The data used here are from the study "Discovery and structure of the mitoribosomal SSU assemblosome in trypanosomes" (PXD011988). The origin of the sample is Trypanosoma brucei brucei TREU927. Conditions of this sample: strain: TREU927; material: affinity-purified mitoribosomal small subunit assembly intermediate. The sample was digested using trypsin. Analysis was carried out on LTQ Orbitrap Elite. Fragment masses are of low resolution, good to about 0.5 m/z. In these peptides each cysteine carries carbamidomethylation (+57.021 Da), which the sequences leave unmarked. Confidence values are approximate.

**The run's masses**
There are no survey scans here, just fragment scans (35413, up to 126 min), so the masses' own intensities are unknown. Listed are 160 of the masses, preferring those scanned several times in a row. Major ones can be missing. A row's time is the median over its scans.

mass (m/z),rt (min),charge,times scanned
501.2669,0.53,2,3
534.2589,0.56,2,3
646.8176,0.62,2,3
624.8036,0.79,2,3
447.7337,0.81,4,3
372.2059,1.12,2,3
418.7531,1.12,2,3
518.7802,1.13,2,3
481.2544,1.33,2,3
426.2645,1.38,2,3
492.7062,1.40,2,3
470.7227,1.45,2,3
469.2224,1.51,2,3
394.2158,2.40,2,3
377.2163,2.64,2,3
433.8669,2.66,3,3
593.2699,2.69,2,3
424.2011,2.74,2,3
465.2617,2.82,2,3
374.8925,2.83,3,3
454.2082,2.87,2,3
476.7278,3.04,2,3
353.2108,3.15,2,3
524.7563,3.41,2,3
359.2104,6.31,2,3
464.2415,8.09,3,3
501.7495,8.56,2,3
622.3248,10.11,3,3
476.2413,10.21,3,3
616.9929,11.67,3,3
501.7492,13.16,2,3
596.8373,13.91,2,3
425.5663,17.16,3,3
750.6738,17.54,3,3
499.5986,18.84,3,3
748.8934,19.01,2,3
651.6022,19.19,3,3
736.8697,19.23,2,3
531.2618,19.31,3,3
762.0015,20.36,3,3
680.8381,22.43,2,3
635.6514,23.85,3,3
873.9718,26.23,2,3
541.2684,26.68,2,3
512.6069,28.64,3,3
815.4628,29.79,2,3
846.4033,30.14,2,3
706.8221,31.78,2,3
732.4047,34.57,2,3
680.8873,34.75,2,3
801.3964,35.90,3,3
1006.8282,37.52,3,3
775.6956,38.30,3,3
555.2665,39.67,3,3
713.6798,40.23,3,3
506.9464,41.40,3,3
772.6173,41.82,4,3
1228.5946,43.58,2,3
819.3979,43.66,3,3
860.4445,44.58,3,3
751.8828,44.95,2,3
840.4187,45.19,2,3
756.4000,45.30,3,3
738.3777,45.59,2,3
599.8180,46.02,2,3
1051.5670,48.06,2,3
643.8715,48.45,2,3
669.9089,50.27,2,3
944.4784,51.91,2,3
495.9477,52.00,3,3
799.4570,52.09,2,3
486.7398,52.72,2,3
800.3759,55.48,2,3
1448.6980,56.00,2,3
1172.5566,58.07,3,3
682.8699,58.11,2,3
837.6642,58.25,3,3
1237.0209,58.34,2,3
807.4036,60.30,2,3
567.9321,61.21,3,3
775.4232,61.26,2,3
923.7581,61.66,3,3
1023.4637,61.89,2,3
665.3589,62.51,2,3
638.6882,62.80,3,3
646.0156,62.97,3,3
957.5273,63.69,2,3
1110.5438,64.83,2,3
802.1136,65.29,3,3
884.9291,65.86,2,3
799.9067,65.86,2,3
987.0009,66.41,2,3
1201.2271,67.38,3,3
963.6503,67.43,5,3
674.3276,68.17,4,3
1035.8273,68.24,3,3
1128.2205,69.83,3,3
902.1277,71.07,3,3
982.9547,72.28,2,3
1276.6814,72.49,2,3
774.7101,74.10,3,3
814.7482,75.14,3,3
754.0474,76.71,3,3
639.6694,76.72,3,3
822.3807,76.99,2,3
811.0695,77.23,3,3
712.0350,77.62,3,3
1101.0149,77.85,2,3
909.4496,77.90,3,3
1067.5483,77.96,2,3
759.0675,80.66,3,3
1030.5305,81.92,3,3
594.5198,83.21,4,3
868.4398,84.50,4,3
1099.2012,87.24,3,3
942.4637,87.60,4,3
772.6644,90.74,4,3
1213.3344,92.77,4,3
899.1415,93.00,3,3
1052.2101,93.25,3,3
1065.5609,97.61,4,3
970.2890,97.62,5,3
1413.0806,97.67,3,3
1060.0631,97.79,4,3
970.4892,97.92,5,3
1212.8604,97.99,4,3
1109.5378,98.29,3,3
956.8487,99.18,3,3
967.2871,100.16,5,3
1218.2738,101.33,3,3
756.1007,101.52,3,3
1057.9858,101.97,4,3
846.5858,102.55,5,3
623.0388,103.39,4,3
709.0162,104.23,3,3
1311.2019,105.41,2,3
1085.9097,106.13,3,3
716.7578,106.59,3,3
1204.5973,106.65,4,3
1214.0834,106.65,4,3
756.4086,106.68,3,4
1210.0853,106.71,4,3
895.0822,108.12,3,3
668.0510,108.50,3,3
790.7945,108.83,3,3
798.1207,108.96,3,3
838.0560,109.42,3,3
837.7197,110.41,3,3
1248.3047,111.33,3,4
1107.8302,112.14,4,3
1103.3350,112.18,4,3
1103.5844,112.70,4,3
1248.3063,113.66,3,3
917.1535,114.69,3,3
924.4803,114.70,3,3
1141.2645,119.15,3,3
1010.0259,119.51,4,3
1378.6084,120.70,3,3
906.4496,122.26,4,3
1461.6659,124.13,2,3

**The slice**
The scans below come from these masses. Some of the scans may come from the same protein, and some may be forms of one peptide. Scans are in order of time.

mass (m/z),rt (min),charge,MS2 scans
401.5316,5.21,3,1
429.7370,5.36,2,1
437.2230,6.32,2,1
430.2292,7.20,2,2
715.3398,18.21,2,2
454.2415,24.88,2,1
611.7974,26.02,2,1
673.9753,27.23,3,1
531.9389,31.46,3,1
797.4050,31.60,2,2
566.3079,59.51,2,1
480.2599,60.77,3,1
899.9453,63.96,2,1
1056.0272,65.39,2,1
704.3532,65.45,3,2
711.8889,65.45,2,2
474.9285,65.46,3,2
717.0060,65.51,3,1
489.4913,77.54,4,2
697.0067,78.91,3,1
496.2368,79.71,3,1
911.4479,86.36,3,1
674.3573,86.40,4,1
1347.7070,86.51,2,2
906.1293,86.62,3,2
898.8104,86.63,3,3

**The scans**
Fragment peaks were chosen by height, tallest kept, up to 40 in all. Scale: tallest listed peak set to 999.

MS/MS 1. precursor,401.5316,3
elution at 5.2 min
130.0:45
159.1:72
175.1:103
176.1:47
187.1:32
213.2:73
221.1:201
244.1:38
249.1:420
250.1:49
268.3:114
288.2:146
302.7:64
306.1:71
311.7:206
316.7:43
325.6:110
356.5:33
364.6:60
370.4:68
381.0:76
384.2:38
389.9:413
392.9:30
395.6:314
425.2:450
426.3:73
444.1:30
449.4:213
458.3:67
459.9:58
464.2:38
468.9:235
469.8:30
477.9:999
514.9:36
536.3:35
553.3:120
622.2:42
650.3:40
Putative IDs:
1. SSLHEYPVDR: near certain, 99%
Protein: Serine/threonine protein kinase, putative (Tb09.160.1090, Q38FS8)
Annotated peaks: y1 or b2 at 175.1; b3 at 288.2; y5(2+) at 325.6; y6(2+) at 389.9; parent-H2O(3+) at 395.6; b4 at 425.2; b4+i at 426.3; y7-H2O(2+) at 449.4; y7(2+) at 458.3

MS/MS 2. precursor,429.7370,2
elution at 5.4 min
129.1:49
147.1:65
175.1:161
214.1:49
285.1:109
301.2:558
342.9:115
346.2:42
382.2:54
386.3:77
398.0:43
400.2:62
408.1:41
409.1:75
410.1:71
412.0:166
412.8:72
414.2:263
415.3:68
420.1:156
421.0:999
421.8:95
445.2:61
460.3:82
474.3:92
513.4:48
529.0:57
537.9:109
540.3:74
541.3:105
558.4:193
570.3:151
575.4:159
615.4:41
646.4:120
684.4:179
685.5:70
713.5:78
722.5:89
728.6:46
Putative IDs:
1. SSNGVLPGK: near certain, 99%
Protein: Uncharacterized protein (Tb05.27M3.100, Q57Z82)
Annotated peaks: y1-H2O at 129.1; b2 at 175.1; y3 at 301.2; y7(2+) at 342.9; b4 at 346.2; y8(2+) at 386.3; y4 at 414.2; y4+i at 415.3; parent-H2O(2+) at 421.0; b5 at 445.2; y5 at 513.4; b6-H2O at 540.3; b6-NH3 at 541.3; b6 at 558.4; y6 at 570.3; y7 at 684.4; y7+i at 685.5

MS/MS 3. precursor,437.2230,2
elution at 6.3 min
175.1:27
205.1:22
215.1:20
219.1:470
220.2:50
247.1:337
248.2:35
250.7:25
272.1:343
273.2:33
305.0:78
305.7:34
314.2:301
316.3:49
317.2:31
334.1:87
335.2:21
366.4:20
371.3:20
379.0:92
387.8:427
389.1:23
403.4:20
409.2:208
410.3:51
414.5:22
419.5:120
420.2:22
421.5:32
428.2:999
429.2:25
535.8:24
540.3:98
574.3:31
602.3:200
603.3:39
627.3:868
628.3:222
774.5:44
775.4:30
Putative IDs:
1. VFSMHPR: near certain, 99%
Protein: Uncharacterized protein (Tb05.27M3.100, Q57Z82)
Annotated peaks: y1 at 175.1; a2 at 219.1; b2 at 247.1; y2 at 272.1; y5(2+) at 314.2; b3-H2O at 316.3; b3 at 334.1; y6-H2O(2+) at 379.0; y6(2+) at 387.8; y3 at 409.2; y3+i at 410.3; parent-H2O(2+) at 428.2; y4 at 540.3; a5 at 574.3; b5 at 602.3; b5+i at 603.3; y5 at 627.3; y5+i at 628.3; y6 at 774.5

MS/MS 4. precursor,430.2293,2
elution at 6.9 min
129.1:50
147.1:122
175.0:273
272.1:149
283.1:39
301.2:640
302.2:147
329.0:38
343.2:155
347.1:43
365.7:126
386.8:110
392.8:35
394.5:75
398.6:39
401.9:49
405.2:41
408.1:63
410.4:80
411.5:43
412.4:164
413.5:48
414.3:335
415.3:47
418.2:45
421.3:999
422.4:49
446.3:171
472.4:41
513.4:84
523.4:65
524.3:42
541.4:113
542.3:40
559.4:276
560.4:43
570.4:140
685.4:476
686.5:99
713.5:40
Compared with scan 2, this peptide measures about 0.98 Da heavier. Recurring here: that scan's b2, y3, y4, y5, y6 and y7(2+).
Putative IDs:
1. SSN(deam)GVLPGK: near certain, 99%
Protein: Uncharacterized protein (Tb05.27M3.100, Q57Z82)
Annotated peaks: y1-H2O at 129.1; a2 or y1 at 147.1; b2 at 175.0; b3-H2O at 272.1; y3-H2O at 283.1; y3 at 301.2; y7(2+) at 343.2; b4 at 347.1; y8(2+) at 386.8; y4 at 414.3; y4+i at 415.3; a5 at 418.2; parent-H2O(2+) at 421.3; b5 at 446.3; y5 at 513.4; b6-H2O at 541.4; b6 at 559.4; b6+i at 560.4; y6 at 570.4; y7 at 685.4; y7+i at 686.5; b8 at 713.5

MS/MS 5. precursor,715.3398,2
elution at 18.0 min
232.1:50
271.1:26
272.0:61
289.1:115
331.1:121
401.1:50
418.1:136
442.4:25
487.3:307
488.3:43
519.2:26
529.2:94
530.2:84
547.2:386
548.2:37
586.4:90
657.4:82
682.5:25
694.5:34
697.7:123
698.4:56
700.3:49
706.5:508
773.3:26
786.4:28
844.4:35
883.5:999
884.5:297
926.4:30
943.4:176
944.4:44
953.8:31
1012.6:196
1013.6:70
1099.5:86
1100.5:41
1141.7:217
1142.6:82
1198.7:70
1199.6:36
Putative IDs:
1. CQEEPEAVGVVGR: near certain, 99%
Protein: Uncharacterized protein (Tb05.27M3.100, Q57Z82)
Annotated peaks: y2 at 232.1; b2-H2O at 271.1; b2-NH3 at 272.0; b2 at 289.1; y3 at 331.1; b3-NH3 at 401.1; b3 at 418.1; y9(2+) at 442.4; y5 at 487.3; y5+i at 488.3; a4 at 519.2; b4-H2O at 529.2; b4 at 547.2; b4+i at 548.2; y6 at 586.4; y7 at 657.4; parent-H2O(2+) at 706.5; b6 at 773.3; y8 at 786.4; b7 at 844.4; y9 at 883.5; y9+i at 884.5; b8-NH3 at 926.4; b8 at 943.4; b8+i at 944.4; y10 at 1012.6; y10+i at 1013.6; b10 at 1099.5; b10+i at 1100.5; y11 at 1141.7; y11+i at 1142.6; b11 at 1198.7; b11+i at 1199.6

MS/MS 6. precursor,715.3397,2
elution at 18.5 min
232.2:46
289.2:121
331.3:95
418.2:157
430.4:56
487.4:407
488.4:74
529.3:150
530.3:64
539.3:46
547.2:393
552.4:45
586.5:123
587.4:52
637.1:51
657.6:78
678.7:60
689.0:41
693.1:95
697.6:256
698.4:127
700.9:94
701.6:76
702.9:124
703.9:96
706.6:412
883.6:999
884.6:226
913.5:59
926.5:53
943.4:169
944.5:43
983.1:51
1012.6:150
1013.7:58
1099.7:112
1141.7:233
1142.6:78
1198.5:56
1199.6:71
The same precursor as scan 5. The peaks in common include scan 5's y2, y3, y5, y6, y7, y9, y10 and y11.
Putative IDs:
1. CQEEPEAVGVVGR: near certain, 99%
Protein: Uncharacterized protein (Tb05.27M3.100, Q57Z82)
Annotated peaks: y2 at 232.2; b2 at 289.2; y3 at 331.3; b3 at 418.2; y4 at 430.4; y5 at 487.4; y5+i at 488.4; b4-H2O at 529.3; b4 at 547.2; y6 at 586.5; y6+i at 587.4; y7 at 657.6; parent-H2O(2+) at 706.6; y9 at 883.6; y9+i at 884.6; b8-NH3 at 926.5; b8 at 943.4; b8+i at 944.5; y10 at 1012.6; y10+i at 1013.7; b10 at 1099.7; y11 at 1141.7; y11+i at 1142.6; b11 at 1198.5

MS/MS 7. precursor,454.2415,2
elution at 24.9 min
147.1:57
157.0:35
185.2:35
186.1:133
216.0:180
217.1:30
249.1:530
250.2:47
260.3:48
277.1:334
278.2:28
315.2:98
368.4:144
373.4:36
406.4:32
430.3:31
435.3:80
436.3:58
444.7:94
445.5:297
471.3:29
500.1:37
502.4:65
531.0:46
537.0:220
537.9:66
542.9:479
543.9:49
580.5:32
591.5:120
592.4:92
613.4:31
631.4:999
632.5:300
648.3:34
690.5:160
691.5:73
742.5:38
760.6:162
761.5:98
Putative IDs:
1. FEEELLK: near certain, 99%
Protein: Uncharacterized protein (Tb05.27M3.100, Q57Z82)
Annotated peaks: y1 at 147.1; a2 at 249.1; y2 at 260.3; b2 at 277.1; y3 at 373.4; parent-H2O(2+) at 445.5; y4 at 502.4; y5-H2O at 613.4; y5 at 631.4; y5+i at 632.5; b5 at 648.3; y6-H2O at 742.5; y6 at 760.6

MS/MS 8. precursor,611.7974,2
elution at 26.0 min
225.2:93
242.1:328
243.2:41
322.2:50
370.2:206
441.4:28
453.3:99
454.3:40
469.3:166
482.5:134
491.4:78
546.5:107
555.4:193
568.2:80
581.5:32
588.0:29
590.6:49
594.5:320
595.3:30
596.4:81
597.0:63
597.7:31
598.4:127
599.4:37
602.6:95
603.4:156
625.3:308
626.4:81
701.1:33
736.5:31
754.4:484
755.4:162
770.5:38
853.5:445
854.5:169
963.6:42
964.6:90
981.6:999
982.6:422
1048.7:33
Putative IDs:
1. IQQVEGDMFR: near certain, 99%
Protein: Uncharacterized protein (Tb05.27M3.100, Q57Z82)
Annotated peaks: b2-NH3 at 225.2; b2 at 242.1; y2 at 322.2; b3 at 370.2; a4 at 441.4; y3 at 453.3; y3+i at 454.3; b4 at 469.3; y8-H2O(2+) at 482.5; y8(2+) at 491.4; y9-H2O(2+) at 546.5; y9(2+) at 555.4; y4 at 568.2; b5-NH3 at 581.5; b5 at 598.4; b5+i at 599.4; parent-H2O(2+) at 602.6; y5 at 625.3; y5+i at 626.4; y6-H2O at 736.5; y6 at 754.4; y6+i at 755.4; b7 at 770.5; y7 at 853.5; y7+i at 854.5; y8-H2O at 963.6; y8 at 981.6; y8+i at 982.6; b9 at 1048.7

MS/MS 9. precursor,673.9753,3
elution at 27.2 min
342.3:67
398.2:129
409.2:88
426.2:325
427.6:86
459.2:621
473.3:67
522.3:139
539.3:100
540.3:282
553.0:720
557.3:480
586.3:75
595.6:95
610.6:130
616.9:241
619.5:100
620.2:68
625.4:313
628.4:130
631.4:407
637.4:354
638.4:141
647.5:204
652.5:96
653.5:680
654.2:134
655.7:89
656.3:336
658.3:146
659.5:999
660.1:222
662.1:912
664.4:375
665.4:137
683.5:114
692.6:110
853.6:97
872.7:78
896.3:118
Putative IDs:
1. QLDELYTNQVDEDYFK: toss-up, 60%
Protein: Flagellar protofilament ribbon protein, putative (Tb08.4A8.250, Q57UY7), if the peptide is right
Annotated peaks: y8(2+) at 522.3

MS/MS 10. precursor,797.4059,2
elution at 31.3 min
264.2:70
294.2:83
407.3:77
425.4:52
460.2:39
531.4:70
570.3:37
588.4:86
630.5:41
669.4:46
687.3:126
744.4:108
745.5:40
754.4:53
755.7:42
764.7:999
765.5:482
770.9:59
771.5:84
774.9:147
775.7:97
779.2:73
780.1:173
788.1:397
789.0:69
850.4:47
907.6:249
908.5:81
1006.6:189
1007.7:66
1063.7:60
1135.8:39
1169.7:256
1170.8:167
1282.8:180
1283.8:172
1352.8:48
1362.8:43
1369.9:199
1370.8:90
Putative IDs:
1. SHSIYVYNVALDGR: near certain, 99%
Protein: Uncharacterized protein (Tb05.27M3.100, Q57Z82)
Annotated peaks: b3-H2O at 294.2; b4-H2O at 407.3; b4 at 425.4; y4 at 460.2; y5 at 531.4; b5-H2O at 570.3; b5 at 588.4; y6 at 630.5; b6-H2O at 669.4; b6 at 687.3; y7 at 744.4; y7+i at 745.5; parent-H2O(2+) at 788.1; b7 at 850.4; y8 at 907.6; y8+i at 908.5; y9 at 1006.6; y9+i at 1007.7; b9 at 1063.7; y10 at 1169.7; y10+i at 1170.8; y11 at 1282.8; y11+i at 1283.8; y12-NH3 at 1352.8; b12 at 1362.8; y12 at 1369.9; y12+i at 1370.8

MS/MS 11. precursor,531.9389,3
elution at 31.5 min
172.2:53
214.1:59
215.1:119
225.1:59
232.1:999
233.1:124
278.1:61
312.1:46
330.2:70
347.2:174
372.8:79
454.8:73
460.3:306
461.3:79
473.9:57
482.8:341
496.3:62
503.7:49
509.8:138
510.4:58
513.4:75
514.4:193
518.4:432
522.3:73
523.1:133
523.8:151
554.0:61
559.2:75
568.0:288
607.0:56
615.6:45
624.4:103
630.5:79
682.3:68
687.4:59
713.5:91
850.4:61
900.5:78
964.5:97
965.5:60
Same neutral mass as scan 10, in a different charge state and at about the same time. Shared peaks include that scan's b6, b7, y4 and y6.
Putative IDs:
1. SHSIYVYNVALDGR: near certain, 99%
Protein: Uncharacterized protein (Tb05.27M3.100, Q57Z82)
Annotated peaks: y2-H2O at 214.1; y2-NH3 at 215.1; b2 at 225.1; y2 at 232.1; b3 at 312.1; y3-NH3 at 330.2; y3 at 347.2; y7(2+) at 372.8; y4 at 460.3; y4+i at 461.3; b8-H2O(2+) at 473.9; b8(2+) at 482.8; y9(2+) at 503.7; y5-H2O at 513.4; y5-NH3 at 514.4; b10(2+) at 568.0; b11(2+) at 624.4; y6 at 630.5; b6 at 687.4; b7 at 850.4; b8 at 964.5; b8+i at 965.5

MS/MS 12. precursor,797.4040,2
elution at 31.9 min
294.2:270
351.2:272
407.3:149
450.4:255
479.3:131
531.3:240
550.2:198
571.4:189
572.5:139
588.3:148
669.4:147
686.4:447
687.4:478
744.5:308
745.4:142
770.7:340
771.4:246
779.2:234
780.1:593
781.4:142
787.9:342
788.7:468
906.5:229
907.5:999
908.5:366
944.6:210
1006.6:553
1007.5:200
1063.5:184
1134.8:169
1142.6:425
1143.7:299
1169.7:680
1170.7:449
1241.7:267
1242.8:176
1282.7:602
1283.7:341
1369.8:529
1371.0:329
Same precursor as scan 10. Recurring here: that scan's b9, y5, y7, y8, y9, y10, y11 and y12.
Putative IDs:
1. SHSIYVYNVALDGR: near certain, 99%
Protein: Uncharacterized protein (Tb05.27M3.100, Q57Z82)
Annotated peaks: b3-H2O at 294.2; b4-H2O at 407.3; y5 at 531.3; b5 at 588.3; b6-H2O at 669.4; b6 at 687.4; y7 at 744.5; y7+i at 745.4; parent-H2O(2+) at 788.7; y8 at 907.5; y8+i at 908.5; y9 at 1006.6; y9+i at 1007.5; b9 at 1063.5; b10 at 1134.8; y10 at 1169.7; y10+i at 1170.7; y11 at 1282.7; y11+i at 1283.7; y12 at 1369.8; y12+i at 1371.0

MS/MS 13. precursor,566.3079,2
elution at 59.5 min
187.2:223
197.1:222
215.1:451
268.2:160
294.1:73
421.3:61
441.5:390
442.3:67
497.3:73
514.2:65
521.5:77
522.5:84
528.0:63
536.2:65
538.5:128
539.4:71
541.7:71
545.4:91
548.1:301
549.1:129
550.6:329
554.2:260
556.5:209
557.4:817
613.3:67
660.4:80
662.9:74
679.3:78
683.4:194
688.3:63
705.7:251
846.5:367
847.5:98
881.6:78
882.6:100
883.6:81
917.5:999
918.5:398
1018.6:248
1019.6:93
Putative IDs:
1. ITAYELFFK: near certain, 99%
Protein: Kinetoplast DNA-associated protein (Tb10.6k15.1470, Q38A78)
Annotated peaks: a2 at 187.2; b2-H2O at 197.1; b2 at 215.1; b3-H2O at 268.2; y2 at 294.1; a4 at 421.3; y3 at 441.5; y3+i at 442.3; y4 at 554.2; parent-H2O(2+) at 557.4; y5 at 683.4; y6 at 846.5; y6+i at 847.5; y7 at 917.5; y7+i at 918.5; y8 at 1018.6; y8+i at 1019.6

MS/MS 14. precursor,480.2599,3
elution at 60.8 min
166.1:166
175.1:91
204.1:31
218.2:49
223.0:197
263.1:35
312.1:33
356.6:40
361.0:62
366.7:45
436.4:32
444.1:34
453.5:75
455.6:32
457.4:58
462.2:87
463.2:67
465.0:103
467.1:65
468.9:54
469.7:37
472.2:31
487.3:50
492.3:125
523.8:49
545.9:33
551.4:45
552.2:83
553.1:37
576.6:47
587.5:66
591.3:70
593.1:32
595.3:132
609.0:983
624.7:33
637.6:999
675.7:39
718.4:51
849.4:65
Putative IDs:
1. M(ox)VLHHWLLGLGF: near certain, 98%
Protein: Uncharacterized protein (Tb05.27M3.100, Q57Z82)
Annotated peaks: y1 at 166.1; y2 at 223.0; b8(2+) at 523.8; b9(2+) at 552.2; b10(2+) at 609.0; b11(2+) at 637.6

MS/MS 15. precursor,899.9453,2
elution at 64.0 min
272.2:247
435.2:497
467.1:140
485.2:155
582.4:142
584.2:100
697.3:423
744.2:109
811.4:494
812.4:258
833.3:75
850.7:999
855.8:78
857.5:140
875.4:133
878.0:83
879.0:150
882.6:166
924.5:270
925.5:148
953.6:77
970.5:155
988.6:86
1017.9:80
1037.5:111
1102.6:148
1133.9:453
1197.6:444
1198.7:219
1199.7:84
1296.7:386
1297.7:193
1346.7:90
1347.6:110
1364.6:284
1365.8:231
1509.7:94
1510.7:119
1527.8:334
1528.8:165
Putative IDs: unknown

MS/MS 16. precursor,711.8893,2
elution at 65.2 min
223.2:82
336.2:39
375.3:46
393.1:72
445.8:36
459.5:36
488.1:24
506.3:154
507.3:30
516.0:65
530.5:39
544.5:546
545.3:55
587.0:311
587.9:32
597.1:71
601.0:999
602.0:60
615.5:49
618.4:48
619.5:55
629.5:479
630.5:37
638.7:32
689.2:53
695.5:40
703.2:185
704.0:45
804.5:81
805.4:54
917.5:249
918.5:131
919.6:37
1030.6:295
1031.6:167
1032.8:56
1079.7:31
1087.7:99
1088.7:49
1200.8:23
Relative to scan 14, this peptide measures about 15.99 Da lighter. The peaks in common include scan 14's y2. Shifted by that mass, divided by the ion's charge: that scan's b9(2+) to 544.5, b10(2+) to 601.0, b11(2+) to 629.5.
Putative IDs:
1. MVLHHWLLGLGF: near certain, 99%
Protein: Uncharacterized protein (Tb05.27M3.100, Q57Z82)
Annotated peaks: y2 at 223.2; y3 at 336.2; y4-H2O at 375.3; y5 at 506.3; y5+i at 507.3; b9(2+) at 544.5; b10(2+) at 601.0; b5 at 618.4; y6 at 619.5; b11(2+) at 629.5; parent-H2O(2+) at 703.2; b6 at 804.5; b7 at 917.5; b7+i at 918.5; b8 at 1030.6; b8+i at 1031.6; y9 at 1079.7; b9 at 1087.7; b9+i at 1088.7; b10 at 1200.8

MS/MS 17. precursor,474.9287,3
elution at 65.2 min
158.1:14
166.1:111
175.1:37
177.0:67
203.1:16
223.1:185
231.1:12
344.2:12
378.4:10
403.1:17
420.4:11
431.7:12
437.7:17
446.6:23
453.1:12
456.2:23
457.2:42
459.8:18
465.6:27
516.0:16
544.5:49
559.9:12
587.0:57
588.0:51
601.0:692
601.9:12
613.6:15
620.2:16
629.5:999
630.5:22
The same neutral mass as scan 16, in a different charge state and at about the same time. The peaks in common include scan 16's b9(2+), b10(2+), b11(2+) and y2.
Putative IDs:
1. MVLHHWLLGLGF: near certain, 99%
Protein: Uncharacterized protein (Tb05.27M3.100, Q57Z82)
Annotated peaks: y1 at 166.1; y2 at 223.1; b9(2+) at 544.5; b10(2+) at 601.0; b11(2+) at 629.5

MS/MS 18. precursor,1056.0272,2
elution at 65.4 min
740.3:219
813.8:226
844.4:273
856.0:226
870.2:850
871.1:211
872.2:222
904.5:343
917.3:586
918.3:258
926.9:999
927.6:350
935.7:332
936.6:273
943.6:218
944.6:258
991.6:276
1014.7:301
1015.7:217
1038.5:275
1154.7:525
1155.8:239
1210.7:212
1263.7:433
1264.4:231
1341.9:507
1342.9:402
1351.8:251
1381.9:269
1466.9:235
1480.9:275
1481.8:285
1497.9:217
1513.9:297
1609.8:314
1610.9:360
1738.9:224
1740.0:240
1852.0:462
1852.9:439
Relative to scan 8, the neutral mass is about 888.46 Da heavier. Moved by the same mass, divided by the ion's charge: that scan's y2 to 1210.7 (y9 here), y3 to 1341.9 (y10 here), y5 to 1513.9 (y12 here), y8(2+) to 935.7 (y15(2+) here).
Putative IDs:
1. IQQVEGDMFRFEEELLK: near certain, 99%
Protein: Uncharacterized protein (Tb05.27M3.100, Q57Z82)
Annotated peaks: b14(2+) at 870.2; y15(2+) at 935.7; y9 at 1210.7; y10 at 1341.9; y10+i at 1342.9; b11 at 1351.8; b12 at 1480.9; b12+i at 1481.8; y12 at 1513.9; b13 at 1609.8; b13+i at 1610.9; b14 at 1738.9; b14+i at 1740.0; b15 at 1852.0; b15+i at 1852.9

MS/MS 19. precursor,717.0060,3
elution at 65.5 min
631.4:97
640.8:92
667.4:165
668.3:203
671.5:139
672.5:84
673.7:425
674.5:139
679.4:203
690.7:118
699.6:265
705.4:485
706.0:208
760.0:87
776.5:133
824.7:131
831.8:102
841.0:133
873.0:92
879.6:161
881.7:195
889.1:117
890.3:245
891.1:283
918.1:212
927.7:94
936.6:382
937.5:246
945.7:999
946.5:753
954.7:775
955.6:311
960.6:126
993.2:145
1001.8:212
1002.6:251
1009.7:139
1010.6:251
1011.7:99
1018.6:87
Putative IDs:
1. IQQVEGDMFRFEEELLK plus a potassium ion in place of a proton (+37.956 Da), site not determined: very likely, 90%
Protein: Uncharacterized protein (Tb05.27M3.100, Q57Z82)
Annotated peaks: y5 at 631.4; y10(2+) at 671.5; b12(2+) at 760.0; y13(2+) at 841.0; b14(2+) at 889.1; y14(2+) or y7-NH3 at 890.3; b15-H2O(2+) at 936.6; b15(2+) at 945.7; y15(2+) at 954.7; y16(2+) at 1018.6

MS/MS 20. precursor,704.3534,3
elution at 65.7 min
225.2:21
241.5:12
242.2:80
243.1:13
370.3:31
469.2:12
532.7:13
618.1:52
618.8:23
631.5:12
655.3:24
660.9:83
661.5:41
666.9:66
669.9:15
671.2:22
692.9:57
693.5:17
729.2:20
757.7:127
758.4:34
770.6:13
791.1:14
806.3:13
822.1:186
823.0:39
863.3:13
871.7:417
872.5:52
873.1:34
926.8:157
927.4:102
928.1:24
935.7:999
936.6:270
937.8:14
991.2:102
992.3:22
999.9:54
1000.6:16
Compared with scan 19, this peptide measures about 37.96 Da lighter. Moved by the same mass, divided by the ion's charge: that scan's y13(2+) to 822.1, y15(2+) to 935.7, y16(2+) to 999.9.
Putative IDs:
1. IQQVEGDMFRFEEELLK: near certain, 99%
Protein: Uncharacterized protein (Tb05.27M3.100, Q57Z82)
Annotated peaks: b2-NH3 at 225.2; b3 at 370.3; b6 at 655.3; y16-H2O(3+) at 660.9; y16(3+) at 666.9; y11(2+) at 729.2; y12(2+) at 757.7; y13(2+) at 822.1; y14(2+) at 871.7; b15(2+) or y15-H2O(2+) at 926.8; y15(2+) at 935.7; y16(2+) at 999.9

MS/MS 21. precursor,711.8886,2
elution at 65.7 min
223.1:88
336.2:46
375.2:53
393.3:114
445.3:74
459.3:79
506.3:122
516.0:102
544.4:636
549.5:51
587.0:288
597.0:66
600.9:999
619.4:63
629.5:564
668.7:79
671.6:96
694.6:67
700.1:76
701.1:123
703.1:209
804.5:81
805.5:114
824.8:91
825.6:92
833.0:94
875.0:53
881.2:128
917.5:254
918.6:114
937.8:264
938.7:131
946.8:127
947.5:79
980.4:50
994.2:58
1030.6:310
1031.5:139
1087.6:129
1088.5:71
The same precursor as scan 16. The peaks in common include that scan's b9, b9(2+), b10(2+), b11(2+), y2, y3, y5 and y6.
Putative IDs:
1. MVLHHWLLGLGF: near certain, 99%
Protein: Uncharacterized protein (Tb05.27M3.100, Q57Z82)
Annotated peaks: y2 at 223.1; y3 at 336.2; y4-H2O at 375.2; y4 at 393.3; b7(2+) at 459.3; y5 at 506.3; b8(2+) at 516.0; b9(2+) at 544.4; y10(2+) at 597.0; b10(2+) at 600.9; y6 at 619.4; b11(2+) at 629.5; parent-H2O(2+) at 703.1; b6 at 804.5; y7 at 805.5; b7 at 917.5; b7+i at 918.6; b8 at 1030.6; b8+i at 1031.5; b9 at 1087.6; b9+i at 1088.5

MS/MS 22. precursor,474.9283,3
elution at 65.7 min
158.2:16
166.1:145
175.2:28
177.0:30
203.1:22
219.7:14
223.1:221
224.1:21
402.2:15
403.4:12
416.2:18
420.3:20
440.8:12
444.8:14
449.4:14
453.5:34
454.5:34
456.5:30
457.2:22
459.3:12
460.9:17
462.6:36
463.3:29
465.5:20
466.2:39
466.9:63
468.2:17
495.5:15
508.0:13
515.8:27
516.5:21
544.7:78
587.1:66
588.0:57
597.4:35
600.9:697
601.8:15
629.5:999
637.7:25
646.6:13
Same neutral mass as scan 21, in a different charge state and at about the same time. The peaks in common include scan 21's b8(2+), b10(2+), b11(2+) and y2.
Putative IDs:
1. MVLHHWLLGLGF: near certain, 99%
Protein: Uncharacterized protein (Tb05.27M3.100, Q57Z82)
Annotated peaks: y1 at 166.1; a2 at 203.1; y2 at 223.1; b4-H2O at 463.3; b8(2+) at 515.8; b10(2+) at 600.9; b11(2+) at 629.5

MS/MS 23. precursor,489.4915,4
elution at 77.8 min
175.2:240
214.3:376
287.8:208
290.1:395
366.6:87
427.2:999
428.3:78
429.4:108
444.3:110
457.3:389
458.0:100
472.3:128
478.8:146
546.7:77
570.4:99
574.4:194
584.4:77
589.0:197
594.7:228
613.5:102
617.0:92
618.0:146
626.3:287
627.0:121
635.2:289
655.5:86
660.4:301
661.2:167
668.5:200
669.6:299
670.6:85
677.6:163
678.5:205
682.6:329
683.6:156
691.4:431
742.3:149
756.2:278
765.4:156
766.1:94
Putative IDs: not identified

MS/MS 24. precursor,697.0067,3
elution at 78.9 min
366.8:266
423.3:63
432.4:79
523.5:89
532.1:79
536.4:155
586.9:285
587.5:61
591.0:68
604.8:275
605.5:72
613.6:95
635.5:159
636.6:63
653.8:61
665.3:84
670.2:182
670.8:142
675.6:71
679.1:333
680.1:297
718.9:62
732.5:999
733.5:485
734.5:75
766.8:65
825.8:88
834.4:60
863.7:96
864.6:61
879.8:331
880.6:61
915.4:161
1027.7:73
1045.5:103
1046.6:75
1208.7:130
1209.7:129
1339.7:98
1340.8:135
Putative IDs: unidentified

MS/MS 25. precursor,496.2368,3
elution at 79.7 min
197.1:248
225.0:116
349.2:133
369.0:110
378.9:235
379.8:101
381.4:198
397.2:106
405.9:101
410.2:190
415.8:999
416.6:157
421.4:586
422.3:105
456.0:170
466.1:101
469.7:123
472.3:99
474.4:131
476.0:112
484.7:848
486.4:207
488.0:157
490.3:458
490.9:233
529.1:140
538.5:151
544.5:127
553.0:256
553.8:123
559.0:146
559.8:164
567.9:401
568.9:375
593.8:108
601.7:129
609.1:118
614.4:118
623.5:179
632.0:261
Putative IDs: none found

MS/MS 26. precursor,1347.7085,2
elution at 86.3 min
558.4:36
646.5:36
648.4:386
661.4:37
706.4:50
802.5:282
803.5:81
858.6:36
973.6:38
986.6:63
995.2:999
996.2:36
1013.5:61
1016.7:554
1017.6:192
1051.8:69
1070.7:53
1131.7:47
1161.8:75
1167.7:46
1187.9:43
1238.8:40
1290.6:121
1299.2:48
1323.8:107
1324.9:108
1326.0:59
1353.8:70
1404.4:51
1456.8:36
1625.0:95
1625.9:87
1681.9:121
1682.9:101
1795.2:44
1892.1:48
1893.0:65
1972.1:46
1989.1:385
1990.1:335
Putative IDs:
1. DSAVGYLPPLGPADPLDTIPFFVHR: very likely, 90%
Protein: Uncharacterized protein (Tb05.27M3.100, Q57Z82)
Annotated peaks: y4 at 558.4; b7 at 706.4; y6 at 802.5; b8 at 803.5; y18(2+) at 995.2; b10 at 1013.5; y8 at 1016.7; y8+i at 1017.6; y19(2+) at 1051.8; b11 at 1070.7; y9 at 1131.7; y21(2+) at 1161.8; b12 at 1167.7; b13 at 1238.8; y24(2+) at 1290.6; y11-H2O at 1323.8; y11-NH3 at 1324.9; y11-NH3+i at 1326.0; b14 at 1353.8; y12 at 1456.8; y14 at 1625.0; y14+i at 1625.9; y15 at 1681.9; y15+i at 1682.9; y16 at 1795.2; y17 at 1892.1; b19 at 1893.0; y18 at 1989.1

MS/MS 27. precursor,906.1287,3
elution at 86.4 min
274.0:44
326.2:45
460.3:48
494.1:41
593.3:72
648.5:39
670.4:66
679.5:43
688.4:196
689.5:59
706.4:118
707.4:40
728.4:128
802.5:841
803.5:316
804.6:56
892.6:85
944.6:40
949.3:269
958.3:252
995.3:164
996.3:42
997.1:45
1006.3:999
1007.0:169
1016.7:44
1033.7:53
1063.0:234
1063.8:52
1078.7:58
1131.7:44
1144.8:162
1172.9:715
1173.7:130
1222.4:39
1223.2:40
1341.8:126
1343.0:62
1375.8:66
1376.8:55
Putative IDs:
1. DSAVGYLPPLGPADPLDTIPFFVHR plus a sodium ion in place of a proton (+21.982 Da), site not determined: toss-up, 40%
Protein: Uncharacterized protein (Tb05.27M3.100, Q57Z82), if the peptide is right
Annotated peaks: b3 at 274.0; b6 at 593.3; b14-H2O(2+) at 679.5; b7-H2O or b14(2+) at 688.4; b7 at 706.4; b7+i at 707.4; y6 at 802.5; b18-H2O(2+) at 892.6; b19-H2O(2+) or y17-NH3(2+) at 949.3; b19(2+) at 958.3; y18-H2O(2+) at 997.1; y18(2+) at 1006.3; y8 at 1016.7; y19(2+) at 1063.0; y9 at 1131.7; y21(2+) at 1172.9; y22(2+) at 1222.4; y11 at 1341.8; y11+i at 1343.0; b14 at 1375.8; b14+i at 1376.8

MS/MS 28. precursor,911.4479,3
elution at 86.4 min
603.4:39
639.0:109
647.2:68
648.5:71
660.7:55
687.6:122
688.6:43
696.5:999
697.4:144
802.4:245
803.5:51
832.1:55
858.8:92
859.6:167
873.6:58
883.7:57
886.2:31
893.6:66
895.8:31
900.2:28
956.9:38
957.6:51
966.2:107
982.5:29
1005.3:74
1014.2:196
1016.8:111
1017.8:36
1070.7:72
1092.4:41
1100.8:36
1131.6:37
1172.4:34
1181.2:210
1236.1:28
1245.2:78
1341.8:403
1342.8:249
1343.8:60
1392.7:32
Putative IDs:
1. DSAVGYLPPLGPADPLDTIPFFVHR with a calcium ion in place of two protons (+37.947 Da); the site is not settled: toss-up, 40%
Protein: Uncharacterized protein (Tb05.27M3.100, Q57Z82), if the peptide is right
Annotated peaks: b14-H2O(2+) at 687.6; b14(2+) at 696.5; y6 at 802.4; y14(2+) at 832.1; b17(2+) at 858.8; y18(2+) at 1014.2; y8 at 1016.8; y8+i at 1017.8; y9 at 1131.6; y11 at 1341.8; y11+i at 1342.8

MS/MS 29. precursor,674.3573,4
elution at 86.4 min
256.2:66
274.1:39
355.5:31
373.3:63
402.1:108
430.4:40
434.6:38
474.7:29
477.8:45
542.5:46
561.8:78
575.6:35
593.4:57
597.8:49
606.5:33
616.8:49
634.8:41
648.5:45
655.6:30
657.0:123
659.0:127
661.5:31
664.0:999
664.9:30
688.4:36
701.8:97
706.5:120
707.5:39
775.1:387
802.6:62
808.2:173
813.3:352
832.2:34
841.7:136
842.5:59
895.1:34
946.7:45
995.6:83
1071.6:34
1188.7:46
Putative IDs:
1. DSAVGYLPPLGPADPLDTIPFFVHR: very likely, 90%
Protein: Uncharacterized protein (Tb05.27M3.100, Q57Z82)
Annotated peaks: b3-H2O at 256.2; b3 at 274.1; b4 at 373.3; y6(2+) at 402.1; b5 at 430.4; b6 at 593.4; y18(3+) at 664.0; y19(3+) at 701.8; b7 at 706.5; b7+i at 707.5; y21(3+) at 775.1; y6 at 802.6; y22(3+) at 808.2; y14(2+) at 813.3; y15(2+) at 841.7; y17(2+) at 946.7

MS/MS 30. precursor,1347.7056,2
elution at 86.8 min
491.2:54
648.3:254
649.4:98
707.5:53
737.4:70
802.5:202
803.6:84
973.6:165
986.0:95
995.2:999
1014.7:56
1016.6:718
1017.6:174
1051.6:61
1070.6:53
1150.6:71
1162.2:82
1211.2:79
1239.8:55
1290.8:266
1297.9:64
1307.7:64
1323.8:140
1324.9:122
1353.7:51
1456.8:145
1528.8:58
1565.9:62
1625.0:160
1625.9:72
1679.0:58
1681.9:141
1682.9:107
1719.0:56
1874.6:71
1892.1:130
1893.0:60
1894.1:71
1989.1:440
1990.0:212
Same precursor as scan 26 and at about the same time. The peaks in common include scan 26's y8, y12, y14, y15, y17, y18, y18(2+) and y19(2+).
Putative IDs:
1. DSAVGYLPPLGPADPLDTIPFFVHR: very likely, 90%
Protein: Uncharacterized protein (Tb05.27M3.100, Q57Z82)
Annotated peaks: y6 at 802.5; y18-H2O(2+) at 986.0; y18(2+) at 995.2; y8 at 1016.6; y8+i at 1017.6; y19(2+) at 1051.6; b11 at 1070.6; b12-NH3 at 1150.6; y22(2+) at 1211.2; y11-H2O at 1323.8; y11-H2O+i at 1324.9; b14 at 1353.7; y12 at 1456.8; y14 at 1625.0; y14+i at 1625.9; b17 at 1679.0; y15 at 1681.9; y15+i at 1682.9; y17 at 1892.1; y18 at 1989.1

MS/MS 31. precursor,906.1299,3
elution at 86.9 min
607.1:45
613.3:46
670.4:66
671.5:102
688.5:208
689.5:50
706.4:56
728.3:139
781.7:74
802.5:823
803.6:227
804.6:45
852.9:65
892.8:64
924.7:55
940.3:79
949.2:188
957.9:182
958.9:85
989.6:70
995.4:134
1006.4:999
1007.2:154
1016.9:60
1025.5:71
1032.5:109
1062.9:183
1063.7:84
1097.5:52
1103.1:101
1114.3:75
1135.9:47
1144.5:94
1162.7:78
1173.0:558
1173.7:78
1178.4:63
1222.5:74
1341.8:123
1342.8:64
Putative IDs:
1. DSAVGYLPPLGPADPLDTIPFFVHR and a sodium ion in place of a proton (+21.982 Da), position not fixed by the fragments: toss-up, 40%
Protein: Uncharacterized protein (Tb05.27M3.100, Q57Z82), if the peptide is right
Annotated peaks: b7 at 706.4; y6 at 802.5; b19-H2O(2+) or y17-NH3(2+) at 949.2; y17(2+) or b19(2+) at 957.9; y18(2+) at 1006.4; y19(2+) at 1062.9; y20(2+) at 1144.5; y21(2+) at 1173.0; y22(2+) at 1222.5; y11 at 1341.8; y11+i at 1342.8

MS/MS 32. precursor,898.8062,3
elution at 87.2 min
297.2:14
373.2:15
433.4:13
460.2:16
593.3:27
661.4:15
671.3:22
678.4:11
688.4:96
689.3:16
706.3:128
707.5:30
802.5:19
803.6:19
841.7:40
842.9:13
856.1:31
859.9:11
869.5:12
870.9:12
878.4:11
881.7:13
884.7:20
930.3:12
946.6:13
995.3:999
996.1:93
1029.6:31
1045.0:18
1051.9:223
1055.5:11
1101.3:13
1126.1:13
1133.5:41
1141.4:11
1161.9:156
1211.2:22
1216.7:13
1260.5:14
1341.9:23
Same neutral mass as scan 30, in a different charge state and at about the same time. Recurring here: that scan's y18(2+), y19(2+) and y22(2+).
Putative IDs:
1. DSAVGYLPPLGPADPLDTIPFFVHR: very likely, 90%
Protein: Uncharacterized protein (Tb05.27M3.100, Q57Z82)
Annotated peaks: b4 at 373.2; b6 at 593.3; y11(2+) at 671.3; b7-H2O or y5-NH3 at 688.4; b7 at 706.3; b7+i at 707.5; y15(2+) at 841.7; y18(2+) at 995.3; y19(2+) at 1051.9; y21(2+) at 1161.9; y22(2+) at 1211.2; y11 at 1341.9

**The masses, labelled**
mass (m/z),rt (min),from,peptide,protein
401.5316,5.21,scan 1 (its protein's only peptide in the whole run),SSLHEYPVDR,"Serine/threonine protein kinase, putative (Q38FS8) (rests on one peptide)"
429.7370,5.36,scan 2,SSNGVLPGK,Tb05.27M3.100
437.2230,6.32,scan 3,VFSMHPR,Tb05.27M3.100
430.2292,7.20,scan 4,SSN(deam)GVLPGK,Tb05.27M3.100
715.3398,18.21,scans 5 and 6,CQEEPEAVGVVGR,Tb05.27M3.100
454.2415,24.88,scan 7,FEEELLK,Tb05.27M3.100
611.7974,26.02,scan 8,IQQVEGDMFR,Tb05.27M3.100
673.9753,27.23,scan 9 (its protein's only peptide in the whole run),QLDELYTNQVDEDYFK (uncertain),"Tb08.4A8.250, if the peptide is right (rests on one peptide)"
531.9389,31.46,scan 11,SHSIYVYNVALDGR,Tb05.27M3.100
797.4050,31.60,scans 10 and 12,SHSIYVYNVALDGR,Tb05.27M3.100
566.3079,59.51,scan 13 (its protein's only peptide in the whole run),ITAYELFFK,Kinetoplast DNA-associated protein (Q38A78) (rests on one peptide)
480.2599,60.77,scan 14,M(ox)VLHHWLLGLGF,Tb05.27M3.100
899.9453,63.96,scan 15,unknown,-
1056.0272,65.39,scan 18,IQQVEGDMFRFEEELLK,Tb05.27M3.100
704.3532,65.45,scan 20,IQQVEGDMFRFEEELLK,Tb05.27M3.100
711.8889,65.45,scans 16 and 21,MVLHHWLLGLGF,Tb05.27M3.100
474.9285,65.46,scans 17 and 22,MVLHHWLLGLGF,Tb05.27M3.100
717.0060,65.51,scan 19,"IQQVEGDMFRFEEELLK, carrying a potassium ion in place of a proton (+37.956 Da) at an undetermined site",Tb05.27M3.100
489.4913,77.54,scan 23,unknown,-
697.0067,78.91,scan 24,unknown,-
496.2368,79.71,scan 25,unknown,-
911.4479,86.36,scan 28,DSAVGYLPPLGPADPLDTIPFFVHR with a calcium ion in place of two protons (+37.947 Da) (unlocalised) (only a guess),"Tb05.27M3.100, if the peptide is right"
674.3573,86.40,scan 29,DSAVGYLPPLGPADPLDTIPFFVHR,Tb05.27M3.100
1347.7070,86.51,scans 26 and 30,DSAVGYLPPLGPADPLDTIPFFVHR,Tb05.27M3.100
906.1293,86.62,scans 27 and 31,"DSAVGYLPPLGPADPLDTIPFFVHR, carrying a sodium ion in place of a proton (+21.982 Da) at an undetermined site (only a guess)","Tb05.27M3.100, if the peptide is right"
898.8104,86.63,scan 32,DSAVGYLPPLGPADPLDTIPFFVHR,Tb05.27M3.100

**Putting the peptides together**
- Scans 2, 3, 4, 5, 6, 7, 8, 10, 11, 12, 14, 16, 17, 18, 19, 20, 21, 22, 26, 29, 30 and 32: 9 peptides of Uncharacterized protein (Tb05.27M3.100, Q57Z82). These scans cover residues 103-156, 166-182 and 193-218 of its 218 residues. Scans 27, 28 and 31 may belong here too.